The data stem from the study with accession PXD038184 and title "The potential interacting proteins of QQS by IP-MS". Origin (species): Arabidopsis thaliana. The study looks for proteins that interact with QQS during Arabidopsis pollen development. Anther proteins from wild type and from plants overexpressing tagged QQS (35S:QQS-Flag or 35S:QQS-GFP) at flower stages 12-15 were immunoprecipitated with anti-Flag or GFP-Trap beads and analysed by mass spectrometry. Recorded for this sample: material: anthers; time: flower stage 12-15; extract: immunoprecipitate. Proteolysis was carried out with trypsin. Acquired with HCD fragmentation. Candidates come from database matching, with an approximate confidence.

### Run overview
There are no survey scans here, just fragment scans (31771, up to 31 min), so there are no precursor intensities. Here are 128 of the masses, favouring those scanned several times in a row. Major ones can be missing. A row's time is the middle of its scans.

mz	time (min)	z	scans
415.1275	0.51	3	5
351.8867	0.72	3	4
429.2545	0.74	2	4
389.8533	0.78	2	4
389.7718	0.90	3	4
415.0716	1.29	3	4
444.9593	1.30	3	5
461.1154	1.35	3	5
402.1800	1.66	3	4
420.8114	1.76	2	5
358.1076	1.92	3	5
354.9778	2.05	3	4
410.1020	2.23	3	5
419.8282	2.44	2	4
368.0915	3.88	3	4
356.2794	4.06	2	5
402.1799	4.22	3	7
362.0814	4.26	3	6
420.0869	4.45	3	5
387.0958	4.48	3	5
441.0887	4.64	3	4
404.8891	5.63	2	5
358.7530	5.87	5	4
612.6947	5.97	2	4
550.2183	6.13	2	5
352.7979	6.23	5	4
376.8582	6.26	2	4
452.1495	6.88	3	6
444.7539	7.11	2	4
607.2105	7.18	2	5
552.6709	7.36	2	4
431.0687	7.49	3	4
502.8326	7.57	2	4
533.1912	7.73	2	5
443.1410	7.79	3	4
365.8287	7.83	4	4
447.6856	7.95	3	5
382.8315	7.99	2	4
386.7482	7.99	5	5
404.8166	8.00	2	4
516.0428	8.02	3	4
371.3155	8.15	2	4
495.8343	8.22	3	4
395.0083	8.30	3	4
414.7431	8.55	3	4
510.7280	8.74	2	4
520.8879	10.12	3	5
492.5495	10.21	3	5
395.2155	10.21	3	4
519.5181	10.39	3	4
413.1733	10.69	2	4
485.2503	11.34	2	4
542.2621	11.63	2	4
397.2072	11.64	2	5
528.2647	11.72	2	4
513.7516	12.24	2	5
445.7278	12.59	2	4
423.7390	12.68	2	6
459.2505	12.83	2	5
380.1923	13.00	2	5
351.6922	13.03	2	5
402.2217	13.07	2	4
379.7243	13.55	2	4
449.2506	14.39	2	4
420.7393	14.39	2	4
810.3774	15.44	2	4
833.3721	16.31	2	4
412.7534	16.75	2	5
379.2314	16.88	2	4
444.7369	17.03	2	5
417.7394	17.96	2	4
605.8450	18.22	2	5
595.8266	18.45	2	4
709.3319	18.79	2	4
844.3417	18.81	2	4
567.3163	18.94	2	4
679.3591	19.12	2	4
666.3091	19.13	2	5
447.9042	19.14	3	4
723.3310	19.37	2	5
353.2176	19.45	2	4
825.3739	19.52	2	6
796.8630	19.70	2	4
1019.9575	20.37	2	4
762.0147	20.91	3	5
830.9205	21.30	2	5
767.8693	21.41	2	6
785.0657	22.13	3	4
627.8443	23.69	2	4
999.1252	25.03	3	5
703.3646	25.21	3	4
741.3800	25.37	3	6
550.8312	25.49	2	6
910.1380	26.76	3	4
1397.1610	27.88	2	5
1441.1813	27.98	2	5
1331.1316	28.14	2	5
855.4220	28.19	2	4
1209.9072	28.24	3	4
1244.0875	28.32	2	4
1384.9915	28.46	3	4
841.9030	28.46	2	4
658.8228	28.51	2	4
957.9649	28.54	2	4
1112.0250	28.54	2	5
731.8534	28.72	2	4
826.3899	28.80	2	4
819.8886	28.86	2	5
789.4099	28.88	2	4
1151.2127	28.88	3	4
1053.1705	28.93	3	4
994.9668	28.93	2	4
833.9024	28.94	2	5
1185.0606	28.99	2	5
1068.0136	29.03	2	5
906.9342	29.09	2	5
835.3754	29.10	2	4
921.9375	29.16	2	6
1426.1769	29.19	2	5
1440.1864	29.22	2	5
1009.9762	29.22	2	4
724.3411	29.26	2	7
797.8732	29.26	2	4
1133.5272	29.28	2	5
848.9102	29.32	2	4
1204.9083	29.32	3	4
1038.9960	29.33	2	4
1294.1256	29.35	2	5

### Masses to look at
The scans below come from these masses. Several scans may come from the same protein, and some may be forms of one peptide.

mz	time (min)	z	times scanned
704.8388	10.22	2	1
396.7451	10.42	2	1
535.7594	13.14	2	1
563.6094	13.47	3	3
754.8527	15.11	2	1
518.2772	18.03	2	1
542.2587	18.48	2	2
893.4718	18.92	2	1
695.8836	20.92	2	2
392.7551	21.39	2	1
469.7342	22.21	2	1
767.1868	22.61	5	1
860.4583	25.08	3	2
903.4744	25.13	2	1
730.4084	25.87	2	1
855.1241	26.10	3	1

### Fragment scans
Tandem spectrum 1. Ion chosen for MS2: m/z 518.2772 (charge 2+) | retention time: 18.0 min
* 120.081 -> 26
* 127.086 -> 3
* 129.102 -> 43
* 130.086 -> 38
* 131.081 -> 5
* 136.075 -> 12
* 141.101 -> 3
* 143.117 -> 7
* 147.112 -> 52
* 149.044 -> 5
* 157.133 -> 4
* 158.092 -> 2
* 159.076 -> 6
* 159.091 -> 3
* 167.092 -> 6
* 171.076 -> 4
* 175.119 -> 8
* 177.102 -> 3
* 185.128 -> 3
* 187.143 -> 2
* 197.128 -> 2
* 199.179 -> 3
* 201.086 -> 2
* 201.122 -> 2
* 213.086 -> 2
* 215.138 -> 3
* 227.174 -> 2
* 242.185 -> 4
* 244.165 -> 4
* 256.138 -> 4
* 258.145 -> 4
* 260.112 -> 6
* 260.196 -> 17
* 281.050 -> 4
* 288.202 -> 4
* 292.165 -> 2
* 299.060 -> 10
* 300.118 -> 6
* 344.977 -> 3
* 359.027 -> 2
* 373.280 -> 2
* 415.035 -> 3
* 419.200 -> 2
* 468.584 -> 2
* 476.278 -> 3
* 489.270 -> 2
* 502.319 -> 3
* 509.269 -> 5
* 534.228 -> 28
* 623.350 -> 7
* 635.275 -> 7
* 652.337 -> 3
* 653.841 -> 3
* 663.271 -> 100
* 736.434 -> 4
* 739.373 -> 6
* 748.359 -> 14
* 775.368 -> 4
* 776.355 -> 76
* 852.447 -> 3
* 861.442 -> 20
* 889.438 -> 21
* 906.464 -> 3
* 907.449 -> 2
Candidate: (fo)-ARYDEIIK, probability 80%; else another sequence or form, probability 20%
Source protein: Elongation factor 1-alpha 1 (A1, P0DH99), if the peptide is right
What each peak is:
129.102	y1-H2O
130.086	y1-NH3
136.075	imm(Y)
147.112	y1
199.179	int(II-CO)
227.174	int(II)
242.185	y2-H2O
256.138	b2
260.196	y2
373.280	y3
419.200	b3
502.319	y4
509.269	precursor-H2O++
534.228	b4
635.275	a5
663.271	b5
748.359	a6
776.355	b6
861.442	a7
889.438	b7

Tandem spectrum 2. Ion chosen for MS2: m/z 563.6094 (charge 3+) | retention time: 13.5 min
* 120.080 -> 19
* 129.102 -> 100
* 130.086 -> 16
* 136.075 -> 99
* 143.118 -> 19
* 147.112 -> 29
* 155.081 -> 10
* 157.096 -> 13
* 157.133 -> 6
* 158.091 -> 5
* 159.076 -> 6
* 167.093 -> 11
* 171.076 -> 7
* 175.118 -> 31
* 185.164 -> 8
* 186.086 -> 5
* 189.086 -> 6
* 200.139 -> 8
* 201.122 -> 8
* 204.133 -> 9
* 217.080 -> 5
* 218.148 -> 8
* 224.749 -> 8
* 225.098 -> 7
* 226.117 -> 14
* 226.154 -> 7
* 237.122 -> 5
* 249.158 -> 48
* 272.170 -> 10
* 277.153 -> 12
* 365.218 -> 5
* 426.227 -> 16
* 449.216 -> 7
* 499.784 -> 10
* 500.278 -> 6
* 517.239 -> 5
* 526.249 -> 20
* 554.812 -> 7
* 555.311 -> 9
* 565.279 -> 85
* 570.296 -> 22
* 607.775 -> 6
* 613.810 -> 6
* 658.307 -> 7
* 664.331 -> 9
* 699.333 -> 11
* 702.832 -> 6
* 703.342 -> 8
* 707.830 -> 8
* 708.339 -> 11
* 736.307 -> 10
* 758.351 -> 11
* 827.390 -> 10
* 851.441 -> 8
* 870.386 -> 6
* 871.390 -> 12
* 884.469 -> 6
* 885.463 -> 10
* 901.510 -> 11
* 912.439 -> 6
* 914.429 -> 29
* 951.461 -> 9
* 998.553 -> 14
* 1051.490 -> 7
Candidate: GVQGATSHC(pam)LGQNFAK, probability 40%; else another sequence or form, probability 60%
Source protein: Proline--tRNA ligase, cytoplasmic (At3g62120, Q9M1R2), if the peptide is right
What each peak is:
120.080	imm(F)
129.102	a2
130.086	y1-NH3
147.112	y1
157.096	b2
200.139	y2-H2O
201.122	y2-NH3
218.148	y2
365.218	y3
664.331	y6
702.832	y13++
758.351	y14-NH3++
951.461	y8

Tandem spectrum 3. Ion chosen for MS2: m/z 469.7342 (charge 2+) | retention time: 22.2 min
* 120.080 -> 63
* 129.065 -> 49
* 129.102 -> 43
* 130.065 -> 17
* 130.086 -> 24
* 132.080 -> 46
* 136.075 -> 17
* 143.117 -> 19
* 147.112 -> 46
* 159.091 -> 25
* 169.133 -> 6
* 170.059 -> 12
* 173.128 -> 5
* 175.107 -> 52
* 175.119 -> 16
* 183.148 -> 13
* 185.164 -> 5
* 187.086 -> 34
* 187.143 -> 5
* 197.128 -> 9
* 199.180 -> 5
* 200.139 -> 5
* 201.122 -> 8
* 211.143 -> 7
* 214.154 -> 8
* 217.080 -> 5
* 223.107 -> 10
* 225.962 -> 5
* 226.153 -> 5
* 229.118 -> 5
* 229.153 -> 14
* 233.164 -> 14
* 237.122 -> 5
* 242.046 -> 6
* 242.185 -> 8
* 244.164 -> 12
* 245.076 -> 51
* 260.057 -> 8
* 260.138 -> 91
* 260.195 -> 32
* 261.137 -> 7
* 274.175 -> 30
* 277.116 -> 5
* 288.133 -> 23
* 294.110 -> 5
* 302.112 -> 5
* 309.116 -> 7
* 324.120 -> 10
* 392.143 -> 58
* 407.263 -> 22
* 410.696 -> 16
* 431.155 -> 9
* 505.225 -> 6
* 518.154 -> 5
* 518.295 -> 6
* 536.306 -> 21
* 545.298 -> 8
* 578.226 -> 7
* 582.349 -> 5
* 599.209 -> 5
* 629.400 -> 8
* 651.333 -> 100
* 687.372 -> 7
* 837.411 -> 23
Candidate: TWDEFIK, probability 99%
Source protein: Proline--tRNA ligase, cytoplasmic (At3g62120, Q9M1R2)
What each peak is:
120.080	imm(F)
129.102	y1-H2O
130.086	y1-NH3
147.112	y1
159.091	imm(W)
217.080	int(DE-CO)
242.185	y2-H2O
245.076	int(DE)
260.138	a2
260.195	y2
277.116	int(EF)
288.133	b2
302.112	int(WD)
392.143	int(DEF)
407.263	y3
410.696	y6-NH3++
431.155	int(WDE)
505.225	int(DEFI)
518.295	y4-H2O
536.306	y4
578.226	int(WDEF)
651.333	y5
837.411	y6

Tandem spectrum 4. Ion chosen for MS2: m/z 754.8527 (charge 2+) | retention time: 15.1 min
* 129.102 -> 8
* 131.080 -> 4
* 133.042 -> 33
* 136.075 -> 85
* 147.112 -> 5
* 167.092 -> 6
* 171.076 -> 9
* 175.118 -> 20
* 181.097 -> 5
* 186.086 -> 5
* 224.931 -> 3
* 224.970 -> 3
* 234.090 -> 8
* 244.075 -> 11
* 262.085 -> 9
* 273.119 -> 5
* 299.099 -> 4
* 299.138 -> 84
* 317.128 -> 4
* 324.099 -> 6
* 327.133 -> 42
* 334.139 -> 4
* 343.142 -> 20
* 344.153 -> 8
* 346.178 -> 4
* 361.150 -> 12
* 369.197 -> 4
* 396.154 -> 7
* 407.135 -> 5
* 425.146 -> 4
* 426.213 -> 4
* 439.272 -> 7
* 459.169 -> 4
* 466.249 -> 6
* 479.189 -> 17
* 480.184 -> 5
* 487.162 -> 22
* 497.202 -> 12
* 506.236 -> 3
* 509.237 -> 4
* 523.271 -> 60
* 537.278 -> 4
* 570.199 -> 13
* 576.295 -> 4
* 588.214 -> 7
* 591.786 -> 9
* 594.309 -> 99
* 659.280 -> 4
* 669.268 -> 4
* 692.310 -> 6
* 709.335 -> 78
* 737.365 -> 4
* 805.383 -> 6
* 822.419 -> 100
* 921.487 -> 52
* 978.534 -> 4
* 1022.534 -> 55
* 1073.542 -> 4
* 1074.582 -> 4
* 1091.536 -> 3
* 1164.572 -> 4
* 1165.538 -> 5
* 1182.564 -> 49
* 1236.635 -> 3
Candidate: YYC(cam)TVIDAPGH(cam)R, probability 75%; else another sequence or form, probability 25%
Source protein: Elongation factor 1-alpha 1 (A1, P0DH99), if the peptide is right
What each peak is:
133.042	imm(C(cam))
136.075	imm(Y)
175.118	y1
234.090	int(C(cam)T-CO)
244.075	int(C(cam)T-H2O)
262.085	int(C(cam)T)
299.138	a2
324.099	int(YC(cam))
327.133	b2
343.142	int(C(cam)TV-H2O)
361.150	int(C(cam)TV)
369.197	y2
407.135	int(YC(cam)T-H2O)
425.146	int(YC(cam)T)
459.169	a3
487.162	b3
523.271	y4
570.199	b4-H2O
588.214	b4
591.786	y10++
594.309	y5
669.268	b5-H2O
692.310	y6-NH3
709.335	y6
822.419	y7
921.487	y8
1022.534	y9
1165.538	y10-NH3
1182.564	y10

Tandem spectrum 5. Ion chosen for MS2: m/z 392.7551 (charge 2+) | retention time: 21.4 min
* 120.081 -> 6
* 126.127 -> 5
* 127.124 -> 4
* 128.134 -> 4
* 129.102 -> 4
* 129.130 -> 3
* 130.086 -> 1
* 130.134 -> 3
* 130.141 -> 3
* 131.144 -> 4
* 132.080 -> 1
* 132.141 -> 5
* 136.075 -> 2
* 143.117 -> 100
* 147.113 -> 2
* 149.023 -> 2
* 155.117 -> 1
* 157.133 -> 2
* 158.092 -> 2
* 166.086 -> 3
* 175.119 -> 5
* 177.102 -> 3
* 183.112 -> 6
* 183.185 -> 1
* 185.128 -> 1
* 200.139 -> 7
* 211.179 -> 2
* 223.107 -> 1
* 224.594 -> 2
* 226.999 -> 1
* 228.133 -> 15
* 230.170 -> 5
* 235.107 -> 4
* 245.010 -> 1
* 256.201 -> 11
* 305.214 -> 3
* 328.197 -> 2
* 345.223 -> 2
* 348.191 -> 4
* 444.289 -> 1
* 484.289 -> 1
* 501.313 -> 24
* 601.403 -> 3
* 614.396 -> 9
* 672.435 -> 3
Candidate: (cam)-LLGVGLR, probability 90%
Source protein: Fatty-acid-binding protein 1 (FAP1, Q9M1X2)
What each peak is:
143.117	a1
158.092	y1-NH3
175.119	y1
256.201	a2
328.197	y3-NH3
345.223	y3
444.289	y4
484.289	y5-NH3
501.313	y5
614.396	y6

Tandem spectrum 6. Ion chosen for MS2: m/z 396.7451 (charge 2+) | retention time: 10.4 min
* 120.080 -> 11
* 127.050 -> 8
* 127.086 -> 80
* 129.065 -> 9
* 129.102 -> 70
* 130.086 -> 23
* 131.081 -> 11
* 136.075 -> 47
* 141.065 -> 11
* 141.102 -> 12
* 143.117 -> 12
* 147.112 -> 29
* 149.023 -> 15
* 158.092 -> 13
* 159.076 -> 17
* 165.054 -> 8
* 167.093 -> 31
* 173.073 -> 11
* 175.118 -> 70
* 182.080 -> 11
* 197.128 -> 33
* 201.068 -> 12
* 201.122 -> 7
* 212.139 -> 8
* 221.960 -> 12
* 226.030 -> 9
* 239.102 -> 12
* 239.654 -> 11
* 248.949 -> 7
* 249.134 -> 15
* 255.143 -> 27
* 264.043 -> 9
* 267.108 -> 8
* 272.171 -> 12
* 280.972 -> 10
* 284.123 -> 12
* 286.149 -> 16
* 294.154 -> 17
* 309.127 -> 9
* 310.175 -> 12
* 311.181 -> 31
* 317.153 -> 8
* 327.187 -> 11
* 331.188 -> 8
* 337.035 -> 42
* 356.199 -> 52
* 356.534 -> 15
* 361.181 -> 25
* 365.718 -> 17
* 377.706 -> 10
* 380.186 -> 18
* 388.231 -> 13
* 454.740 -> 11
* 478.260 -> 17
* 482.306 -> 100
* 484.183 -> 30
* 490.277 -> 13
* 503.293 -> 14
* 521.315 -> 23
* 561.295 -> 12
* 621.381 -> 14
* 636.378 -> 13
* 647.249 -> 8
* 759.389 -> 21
Candidate: no confident match

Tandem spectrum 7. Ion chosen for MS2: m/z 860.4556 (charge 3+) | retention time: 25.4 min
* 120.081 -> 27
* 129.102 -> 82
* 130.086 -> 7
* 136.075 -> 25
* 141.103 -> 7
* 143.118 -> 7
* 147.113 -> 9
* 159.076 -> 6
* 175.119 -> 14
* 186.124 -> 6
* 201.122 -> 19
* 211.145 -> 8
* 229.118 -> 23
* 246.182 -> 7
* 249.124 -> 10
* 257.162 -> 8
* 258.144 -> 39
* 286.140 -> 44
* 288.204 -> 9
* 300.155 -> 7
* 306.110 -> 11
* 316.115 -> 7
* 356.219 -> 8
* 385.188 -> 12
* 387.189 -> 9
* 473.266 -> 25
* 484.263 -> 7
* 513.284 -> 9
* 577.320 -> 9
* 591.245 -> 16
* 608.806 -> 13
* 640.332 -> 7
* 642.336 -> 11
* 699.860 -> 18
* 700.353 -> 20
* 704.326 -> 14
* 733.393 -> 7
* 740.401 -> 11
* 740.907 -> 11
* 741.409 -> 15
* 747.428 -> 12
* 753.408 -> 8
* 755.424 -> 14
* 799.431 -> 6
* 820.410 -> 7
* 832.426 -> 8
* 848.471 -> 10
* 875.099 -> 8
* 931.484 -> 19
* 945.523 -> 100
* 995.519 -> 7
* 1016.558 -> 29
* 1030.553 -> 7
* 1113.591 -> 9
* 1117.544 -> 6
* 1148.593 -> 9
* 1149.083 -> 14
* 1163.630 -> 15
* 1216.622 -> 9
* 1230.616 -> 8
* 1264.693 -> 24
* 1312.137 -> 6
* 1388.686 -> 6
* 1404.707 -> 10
Candidate: (cam)-VETGM(ox)IKPGMVVTFAPTGLTTEVK, probability 55%; else VE(cam)TGM(ox)IKPGMVVTFAPTGLTTEVK, probability 15%; else another sequence or form, probability 30%
Source protein: Elongation factor 1-alpha 1 (A1, P0DH99), if the peptide is right
What each peak is for the leading candidate:
120.081	imm(F)
129.102	a1
130.086	y1-NH3
147.113	y1
159.076	int(TG)
201.122	int(VT)
229.118	int(EV)
246.182	y2
249.124	int(TF)
258.144	a2
286.140	b2
306.110	int(TGM(ox))
385.188	int(PGMV)
387.189	b3
473.266	y9++
484.263	int(PGMVV)
577.320	y5
591.245	b5
608.806	b11++
640.332	b6-CH4SO
699.860	b13-H2O++
700.353	b13-NH3++
704.326	b6
747.428	y7
832.426	b7
848.471	y8
945.523	y9
1016.558	y10
1117.544	b10
1163.630	y11
1216.622	b11
1264.693	y12

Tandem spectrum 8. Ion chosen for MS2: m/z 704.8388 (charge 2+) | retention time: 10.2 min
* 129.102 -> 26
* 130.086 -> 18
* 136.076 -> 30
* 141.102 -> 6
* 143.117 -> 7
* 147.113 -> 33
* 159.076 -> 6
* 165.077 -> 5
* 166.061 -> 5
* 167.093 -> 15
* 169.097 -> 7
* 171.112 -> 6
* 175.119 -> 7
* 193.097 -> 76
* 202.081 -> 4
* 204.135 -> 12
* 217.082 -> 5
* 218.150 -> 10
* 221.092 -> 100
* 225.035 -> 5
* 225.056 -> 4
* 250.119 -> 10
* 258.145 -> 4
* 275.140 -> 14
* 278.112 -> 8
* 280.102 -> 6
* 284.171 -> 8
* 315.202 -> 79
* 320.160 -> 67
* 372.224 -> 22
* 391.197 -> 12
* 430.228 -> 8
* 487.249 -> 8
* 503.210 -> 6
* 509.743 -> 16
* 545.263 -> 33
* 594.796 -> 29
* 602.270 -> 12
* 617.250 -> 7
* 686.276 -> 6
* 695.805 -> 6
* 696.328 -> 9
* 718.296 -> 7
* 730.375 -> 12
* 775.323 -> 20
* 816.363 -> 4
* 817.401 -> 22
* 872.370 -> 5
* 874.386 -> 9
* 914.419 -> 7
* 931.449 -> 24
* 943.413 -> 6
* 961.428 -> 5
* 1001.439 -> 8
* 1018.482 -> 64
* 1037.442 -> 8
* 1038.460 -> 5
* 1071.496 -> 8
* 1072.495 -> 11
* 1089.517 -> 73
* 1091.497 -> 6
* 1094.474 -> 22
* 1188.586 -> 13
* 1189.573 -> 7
Candidate: GYVASNSKD(cam)DPAK, probability 50%; else GYVASNSKDD(cam)PAK, probability 20%; else another sequence or form, probability 30%
Source protein: Elongation factor 1-alpha 1 (A1, P0DH99), if the peptide is right
What each peak is for the leading candidate:
129.102	y1-H2O
130.086	y1-NH3
136.076	imm(Y)
141.102	int(PA-CO)
143.117	int(VA-CO)
147.113	y1
159.076	int(AS)
169.097	int(PA)
171.112	int(VA)
193.097	a2
202.081	int(SN)
218.150	y2
221.092	b2
258.145	int(VAS)
315.202	y3
320.160	b3
391.197	b4
430.228	y4
503.210	int(SKD(cam)D)
509.743	y9++
545.263	y10++
594.796	y11++
696.328	precursor-NH3++
730.375	y6
817.401	y7
914.419	y8-NH3
931.449	y8
961.428	b9-H2O
1018.482	y9
1071.496	y10-H2O
1072.495	y10-NH3
1089.517	y10
1094.474	b10
1188.586	y11

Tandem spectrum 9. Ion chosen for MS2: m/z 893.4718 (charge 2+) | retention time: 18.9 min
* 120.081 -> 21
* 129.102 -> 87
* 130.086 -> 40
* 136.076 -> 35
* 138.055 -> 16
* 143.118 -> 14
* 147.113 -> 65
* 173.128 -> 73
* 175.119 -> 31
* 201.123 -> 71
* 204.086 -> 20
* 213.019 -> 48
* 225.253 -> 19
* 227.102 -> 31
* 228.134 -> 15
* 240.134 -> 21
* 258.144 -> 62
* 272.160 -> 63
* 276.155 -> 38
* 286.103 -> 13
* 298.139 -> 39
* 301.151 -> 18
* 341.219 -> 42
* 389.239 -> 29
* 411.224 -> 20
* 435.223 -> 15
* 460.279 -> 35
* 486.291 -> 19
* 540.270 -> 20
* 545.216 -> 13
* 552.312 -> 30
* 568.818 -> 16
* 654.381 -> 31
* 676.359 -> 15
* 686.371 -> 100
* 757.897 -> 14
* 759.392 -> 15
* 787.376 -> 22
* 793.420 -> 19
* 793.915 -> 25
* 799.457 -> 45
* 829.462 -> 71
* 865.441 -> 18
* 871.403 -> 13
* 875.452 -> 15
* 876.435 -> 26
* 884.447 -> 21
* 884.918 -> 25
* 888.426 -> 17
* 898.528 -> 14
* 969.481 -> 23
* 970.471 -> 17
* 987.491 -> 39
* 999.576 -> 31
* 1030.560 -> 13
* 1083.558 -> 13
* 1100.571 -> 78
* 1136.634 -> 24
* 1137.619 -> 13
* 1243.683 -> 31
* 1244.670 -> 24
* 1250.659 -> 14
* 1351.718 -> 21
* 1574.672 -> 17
Candidate: TVAYTNHTVLPEALEK, probability 99%
Source protein: Alpha-glucan phosphorylase 2, cytosolic (PHS2, Q9SD76) (or a close relative)
What each peak is:
129.102	y1-H2O
130.086	y1-NH3
136.076	imm(Y)
147.113	y1
173.128	a2
201.123	b2
227.102	int(PE)
258.144	y2-H2O
272.160	b3
276.155	y2
298.139	int(PEA)
389.239	y3
411.224	int(LPEA)
435.223	b4
460.279	y4
540.270	int(PEALE)
568.818	y10++
676.359	y12++
686.371	y6
757.897	y13++
787.376	b7
793.420	y14++
793.915	y14++ isotope
799.457	y7
871.403	b8-NH3
888.426	b8
898.528	y8
969.481	b9-H2O
970.471	b9-NH3
987.491	b9
999.576	y9
1083.558	b10-NH3
1100.571	b10
1136.634	y10
1250.659	y11
1351.718	y12

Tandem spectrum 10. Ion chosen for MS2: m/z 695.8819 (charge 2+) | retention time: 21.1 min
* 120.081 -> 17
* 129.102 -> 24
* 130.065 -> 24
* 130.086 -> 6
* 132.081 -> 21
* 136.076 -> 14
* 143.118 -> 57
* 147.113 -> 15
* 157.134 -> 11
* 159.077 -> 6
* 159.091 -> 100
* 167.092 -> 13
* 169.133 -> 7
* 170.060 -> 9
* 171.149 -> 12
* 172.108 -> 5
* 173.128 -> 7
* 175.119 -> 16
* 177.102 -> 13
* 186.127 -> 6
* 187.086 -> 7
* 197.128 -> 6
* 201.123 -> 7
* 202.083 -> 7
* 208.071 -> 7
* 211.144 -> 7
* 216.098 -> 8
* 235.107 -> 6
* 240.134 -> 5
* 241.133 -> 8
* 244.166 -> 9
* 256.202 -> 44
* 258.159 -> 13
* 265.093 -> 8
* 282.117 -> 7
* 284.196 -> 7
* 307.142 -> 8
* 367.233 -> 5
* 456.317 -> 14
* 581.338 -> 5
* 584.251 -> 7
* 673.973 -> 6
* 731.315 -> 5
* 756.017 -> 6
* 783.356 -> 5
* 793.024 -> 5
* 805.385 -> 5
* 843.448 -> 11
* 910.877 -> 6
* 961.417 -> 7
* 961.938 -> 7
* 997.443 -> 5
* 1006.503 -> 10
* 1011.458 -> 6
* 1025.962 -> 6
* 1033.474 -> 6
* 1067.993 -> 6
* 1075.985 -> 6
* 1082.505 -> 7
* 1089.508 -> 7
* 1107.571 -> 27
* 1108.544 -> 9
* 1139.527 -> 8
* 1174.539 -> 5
Candidate: no reliable match

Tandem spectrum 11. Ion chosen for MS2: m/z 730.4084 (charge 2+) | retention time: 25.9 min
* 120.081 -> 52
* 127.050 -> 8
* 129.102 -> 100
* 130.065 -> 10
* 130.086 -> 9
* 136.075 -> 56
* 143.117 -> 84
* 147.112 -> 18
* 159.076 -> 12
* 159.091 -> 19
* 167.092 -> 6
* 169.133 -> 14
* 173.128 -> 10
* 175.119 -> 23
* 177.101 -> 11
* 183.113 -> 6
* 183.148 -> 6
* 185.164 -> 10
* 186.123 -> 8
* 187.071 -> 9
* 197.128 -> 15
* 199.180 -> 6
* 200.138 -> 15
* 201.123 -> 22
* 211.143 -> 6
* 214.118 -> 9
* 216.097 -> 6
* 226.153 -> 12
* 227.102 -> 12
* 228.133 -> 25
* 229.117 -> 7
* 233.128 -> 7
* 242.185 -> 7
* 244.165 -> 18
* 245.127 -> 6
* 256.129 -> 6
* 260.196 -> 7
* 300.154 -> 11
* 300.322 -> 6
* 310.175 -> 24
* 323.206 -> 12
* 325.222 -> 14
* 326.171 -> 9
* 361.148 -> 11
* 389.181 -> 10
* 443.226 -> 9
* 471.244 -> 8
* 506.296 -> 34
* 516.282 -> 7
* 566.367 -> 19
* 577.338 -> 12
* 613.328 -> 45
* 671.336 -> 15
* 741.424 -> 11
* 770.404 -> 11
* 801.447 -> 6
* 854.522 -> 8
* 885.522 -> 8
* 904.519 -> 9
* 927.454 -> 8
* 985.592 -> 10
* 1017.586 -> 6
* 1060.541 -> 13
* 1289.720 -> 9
Candidate: (cam)-LGSQLDVLAPVKY, probability 85%; else another sequence or form, probability 15%
Source protein: Large ribosomal subunit protein uL13z (RPL13AA, Q9SFU1) (or a close relative)
What each peak is:
136.075	imm(Y)
143.117	a1
200.138	a2
228.133	b2
310.175	y2
325.222	int(PVK)
443.226	b4
506.296	y4
577.338	y5
671.336	b6
770.404	b7
904.519	y8
1017.586	y9
1289.720	y12

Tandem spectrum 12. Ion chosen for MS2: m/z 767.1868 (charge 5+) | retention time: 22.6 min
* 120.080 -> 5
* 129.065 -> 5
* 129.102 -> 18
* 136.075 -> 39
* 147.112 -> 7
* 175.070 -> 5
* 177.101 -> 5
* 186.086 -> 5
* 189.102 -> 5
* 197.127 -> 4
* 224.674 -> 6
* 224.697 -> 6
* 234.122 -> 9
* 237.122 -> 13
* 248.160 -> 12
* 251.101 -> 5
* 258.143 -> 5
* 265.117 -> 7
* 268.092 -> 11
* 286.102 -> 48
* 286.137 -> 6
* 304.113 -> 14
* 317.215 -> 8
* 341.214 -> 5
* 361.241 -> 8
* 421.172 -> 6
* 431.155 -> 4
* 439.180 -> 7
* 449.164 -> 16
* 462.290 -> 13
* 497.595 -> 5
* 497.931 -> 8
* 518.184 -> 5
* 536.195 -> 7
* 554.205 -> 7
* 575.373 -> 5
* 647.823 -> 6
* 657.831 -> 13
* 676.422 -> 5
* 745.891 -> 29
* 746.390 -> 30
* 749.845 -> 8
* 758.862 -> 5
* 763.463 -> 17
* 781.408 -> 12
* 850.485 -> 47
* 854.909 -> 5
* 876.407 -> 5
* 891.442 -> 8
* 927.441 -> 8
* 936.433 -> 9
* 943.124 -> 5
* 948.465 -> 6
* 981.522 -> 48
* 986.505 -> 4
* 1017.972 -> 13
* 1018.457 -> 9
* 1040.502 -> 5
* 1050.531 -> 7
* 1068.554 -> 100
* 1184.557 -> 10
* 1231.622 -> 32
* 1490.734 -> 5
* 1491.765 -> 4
Candidate: GAANFTSQVIIMNHPGQIGNGYAPVLDC(pam)HTSHIAVK, probability 30%; else another sequence or form, probability 70%
Source protein: Elongation factor 1-alpha 1 (A1, P0DH99), if the peptide is right
What each peak is:
120.080	imm(F)
129.065	b2
129.102	y1-H2O
136.075	imm(Y)
147.112	y1
317.215	y3
497.595	y13+++
497.931	y13+++ isotope
647.823	y11++
745.891	y13++
746.390	y13++ isotope
781.408	y14++
876.407	b9
891.442	y16++
948.465	y17++

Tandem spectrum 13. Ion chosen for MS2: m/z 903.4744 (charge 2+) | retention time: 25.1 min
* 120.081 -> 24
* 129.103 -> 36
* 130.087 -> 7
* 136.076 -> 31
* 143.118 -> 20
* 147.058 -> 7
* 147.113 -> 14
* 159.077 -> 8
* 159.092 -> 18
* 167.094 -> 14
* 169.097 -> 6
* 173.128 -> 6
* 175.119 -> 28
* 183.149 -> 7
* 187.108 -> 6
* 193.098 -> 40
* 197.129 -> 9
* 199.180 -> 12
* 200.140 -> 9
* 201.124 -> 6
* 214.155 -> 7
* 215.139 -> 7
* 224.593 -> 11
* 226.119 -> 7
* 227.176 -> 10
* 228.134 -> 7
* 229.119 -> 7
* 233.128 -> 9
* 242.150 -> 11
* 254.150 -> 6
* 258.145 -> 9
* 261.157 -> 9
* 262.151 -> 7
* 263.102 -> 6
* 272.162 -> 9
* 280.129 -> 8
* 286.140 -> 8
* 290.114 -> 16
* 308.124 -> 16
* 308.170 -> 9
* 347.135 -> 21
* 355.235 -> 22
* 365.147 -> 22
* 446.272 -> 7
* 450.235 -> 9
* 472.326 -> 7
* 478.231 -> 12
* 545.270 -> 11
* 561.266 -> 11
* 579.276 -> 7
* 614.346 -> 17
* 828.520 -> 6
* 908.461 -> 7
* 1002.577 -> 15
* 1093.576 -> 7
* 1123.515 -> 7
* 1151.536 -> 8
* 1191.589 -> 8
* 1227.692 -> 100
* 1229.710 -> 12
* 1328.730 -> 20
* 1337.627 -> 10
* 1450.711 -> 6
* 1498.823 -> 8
Candidate: LIQLWNETYVHFNK isolated at M+1, probability 95%
Source protein: Alpha-glucan phosphorylase 2, cytosolic (PHS2, Q9SD76)
What each peak is:
120.081	imm(F)
129.103	y1-H2O
130.087	y1-NH3
136.076	imm(Y)
147.113	y1
159.092	imm(W)
199.180	a2
227.176	b2
261.157	y2
355.235	b3
908.461	y7
1337.627	y10
1450.711	y11

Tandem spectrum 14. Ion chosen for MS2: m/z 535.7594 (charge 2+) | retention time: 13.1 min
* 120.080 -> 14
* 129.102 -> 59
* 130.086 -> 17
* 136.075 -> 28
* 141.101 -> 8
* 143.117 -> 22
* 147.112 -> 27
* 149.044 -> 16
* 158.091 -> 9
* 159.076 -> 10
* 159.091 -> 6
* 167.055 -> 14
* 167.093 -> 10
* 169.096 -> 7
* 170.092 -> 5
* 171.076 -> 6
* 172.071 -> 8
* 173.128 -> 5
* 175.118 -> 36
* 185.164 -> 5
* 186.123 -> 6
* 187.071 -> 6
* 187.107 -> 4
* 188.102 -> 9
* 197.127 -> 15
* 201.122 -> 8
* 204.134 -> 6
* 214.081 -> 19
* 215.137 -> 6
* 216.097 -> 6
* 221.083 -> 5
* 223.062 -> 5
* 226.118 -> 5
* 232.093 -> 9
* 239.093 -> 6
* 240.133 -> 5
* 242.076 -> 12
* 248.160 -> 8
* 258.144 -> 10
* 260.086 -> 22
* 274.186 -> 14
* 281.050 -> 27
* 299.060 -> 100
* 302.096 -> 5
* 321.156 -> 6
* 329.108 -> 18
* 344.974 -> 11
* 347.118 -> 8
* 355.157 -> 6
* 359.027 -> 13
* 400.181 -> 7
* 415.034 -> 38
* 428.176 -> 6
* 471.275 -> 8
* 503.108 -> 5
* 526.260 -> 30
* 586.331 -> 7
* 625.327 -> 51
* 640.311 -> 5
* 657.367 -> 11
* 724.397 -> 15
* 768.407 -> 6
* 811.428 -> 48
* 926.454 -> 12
Candidate: (cam)-SDSVVSTYR, probability 80%; else SD(cam)SVVSTYR, probability 5%; else another sequence or form, probability 15%
Source protein: Pyruvate dehydrogenase E1 component subunit alpha-3, chloroplastic (PDH-E1 ALPHA, O24457)
What each peak is for the leading candidate:
136.075	imm(Y)
158.091	y1-NH3
175.118	y1
232.093	a2
242.076	b2-H2O
260.086	b2
321.156	y2-NH3
329.108	b3-H2O
347.118	b3
428.176	b4-H2O
526.260	y4
625.327	y5
724.397	y6
811.428	y7
926.454	y8

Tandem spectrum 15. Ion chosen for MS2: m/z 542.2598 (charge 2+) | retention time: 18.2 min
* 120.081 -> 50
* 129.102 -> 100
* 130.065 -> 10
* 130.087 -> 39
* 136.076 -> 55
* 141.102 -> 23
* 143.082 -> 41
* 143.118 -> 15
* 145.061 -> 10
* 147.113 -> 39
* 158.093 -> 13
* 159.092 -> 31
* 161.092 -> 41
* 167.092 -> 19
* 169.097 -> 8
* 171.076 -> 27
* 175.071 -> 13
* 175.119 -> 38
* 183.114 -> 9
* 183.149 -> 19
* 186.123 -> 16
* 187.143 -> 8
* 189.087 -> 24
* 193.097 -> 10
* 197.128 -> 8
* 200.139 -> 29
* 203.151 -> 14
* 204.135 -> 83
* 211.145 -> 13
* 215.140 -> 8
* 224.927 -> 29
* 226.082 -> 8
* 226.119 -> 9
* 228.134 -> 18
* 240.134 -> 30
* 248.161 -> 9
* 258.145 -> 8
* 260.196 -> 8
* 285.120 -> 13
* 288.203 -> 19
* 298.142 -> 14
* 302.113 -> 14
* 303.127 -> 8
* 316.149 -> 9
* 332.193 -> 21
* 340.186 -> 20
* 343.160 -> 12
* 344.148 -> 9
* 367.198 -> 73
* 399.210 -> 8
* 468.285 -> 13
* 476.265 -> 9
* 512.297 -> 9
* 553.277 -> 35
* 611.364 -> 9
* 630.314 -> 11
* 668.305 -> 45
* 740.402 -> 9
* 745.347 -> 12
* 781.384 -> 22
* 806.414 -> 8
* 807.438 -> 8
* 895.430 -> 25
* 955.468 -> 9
Candidate: unknown

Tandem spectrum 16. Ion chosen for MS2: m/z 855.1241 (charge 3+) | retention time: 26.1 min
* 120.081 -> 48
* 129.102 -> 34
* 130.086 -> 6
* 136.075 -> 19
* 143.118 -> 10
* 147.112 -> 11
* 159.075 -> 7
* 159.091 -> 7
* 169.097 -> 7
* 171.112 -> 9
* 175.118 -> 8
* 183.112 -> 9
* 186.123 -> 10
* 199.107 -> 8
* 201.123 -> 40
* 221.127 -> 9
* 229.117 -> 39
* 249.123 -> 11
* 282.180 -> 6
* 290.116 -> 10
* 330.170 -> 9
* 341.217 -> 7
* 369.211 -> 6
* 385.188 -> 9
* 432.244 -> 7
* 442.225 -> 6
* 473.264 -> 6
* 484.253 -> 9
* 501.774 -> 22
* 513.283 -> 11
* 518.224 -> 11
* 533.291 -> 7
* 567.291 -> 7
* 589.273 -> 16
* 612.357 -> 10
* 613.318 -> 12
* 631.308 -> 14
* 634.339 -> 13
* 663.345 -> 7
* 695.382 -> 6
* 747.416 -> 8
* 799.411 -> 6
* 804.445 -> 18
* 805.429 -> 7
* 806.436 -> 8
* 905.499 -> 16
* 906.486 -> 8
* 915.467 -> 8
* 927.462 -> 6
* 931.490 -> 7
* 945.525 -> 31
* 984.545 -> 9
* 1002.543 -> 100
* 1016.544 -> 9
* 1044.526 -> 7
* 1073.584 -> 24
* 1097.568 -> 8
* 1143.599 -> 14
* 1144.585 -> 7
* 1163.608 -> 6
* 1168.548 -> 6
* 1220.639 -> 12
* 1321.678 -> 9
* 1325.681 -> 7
Candidate: VETGMIKPGMVVTFAPTGLTTE(cam)VK, probability 75%; else another sequence or form, probability 25%
Source protein: Elongation factor 1-alpha 1 (A1, P0DH99), if the peptide is right
What each peak is:
120.081	imm(F)
129.102	y1-H2O
130.086	y1-NH3
143.118	int(GL-CO)
147.112	y1
159.075	int(TG)
169.097	int(AP)
171.112	int(GL)
199.107	int(PT)
201.123	a2
221.127	int(TF-CO)
229.117	b2
249.123	int(TF)
290.116	int(TGM)
330.170	b3
369.211	int(PTGL)
385.188	int(PGMV)
432.244	y3
501.774	y9++
518.224	b5
533.291	y4
613.318	b12-NH3++
631.308	b6
634.339	y5
663.345	b13-H2O++
747.416	y6
804.445	y7
905.499	y8
984.545	y9-H2O
1002.543	y9
1044.526	b10
1073.584	y10
1143.599	b11
1220.639	y11
1321.678	y12
1325.681	b13-H2O

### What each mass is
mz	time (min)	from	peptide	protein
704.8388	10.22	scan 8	GYVASNSKD(cam)DPAK (uncertain)	A1, if the peptide is right
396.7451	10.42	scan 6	not assigned	-
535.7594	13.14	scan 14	(cam)-SDSVVSTYR (site uncertain)	PDH-E1 ALPHA
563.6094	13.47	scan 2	GVQGATSHC(pam)LGQNFAK (only a guess)	At3g62120, if the peptide is right
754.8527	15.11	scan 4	YYC(cam)TVIDAPGH(cam)R (uncertain)	A1, if the peptide is right
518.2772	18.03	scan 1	(fo)-ARYDEIIK (uncertain)	A1, if the peptide is right
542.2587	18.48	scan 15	not assigned	-
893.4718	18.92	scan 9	TVAYTNHTVLPEALEK	PHS2 (or a close relative)
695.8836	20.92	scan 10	not assigned	-
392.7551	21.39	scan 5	(cam)-LLGVGLR	FAP1
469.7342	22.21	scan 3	TWDEFIK	At3g62120
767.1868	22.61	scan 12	GAANFTSQVIIMNHPGQIGNGYAPVLDC(pam)HTSHIAVK (only a guess)	A1, if the peptide is right
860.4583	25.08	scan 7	(cam)-VETGM(ox)IKPGMVVTFAPTGLTTEVK (uncertain)	A1, if the peptide is right
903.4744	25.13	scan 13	LIQLWNETYVHFNK isolated at M+1	PHS2
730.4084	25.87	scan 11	(cam)-LGSQLDVLAPVKY	RPL13AA (or a close relative)
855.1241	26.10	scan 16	VETGMIKPGMVVTFAPTGLTTE(cam)VK (uncertain)	A1, if the peptide is right

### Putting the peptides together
- Scans 9 and 13: 2 peptides of Alpha-glucan phosphorylase 2, cytosolic (PHS2, Q9SD76). These scans cover residues 66-79 and 373-388 of its 841 residues. 1 of the peptides could also come from a close relative.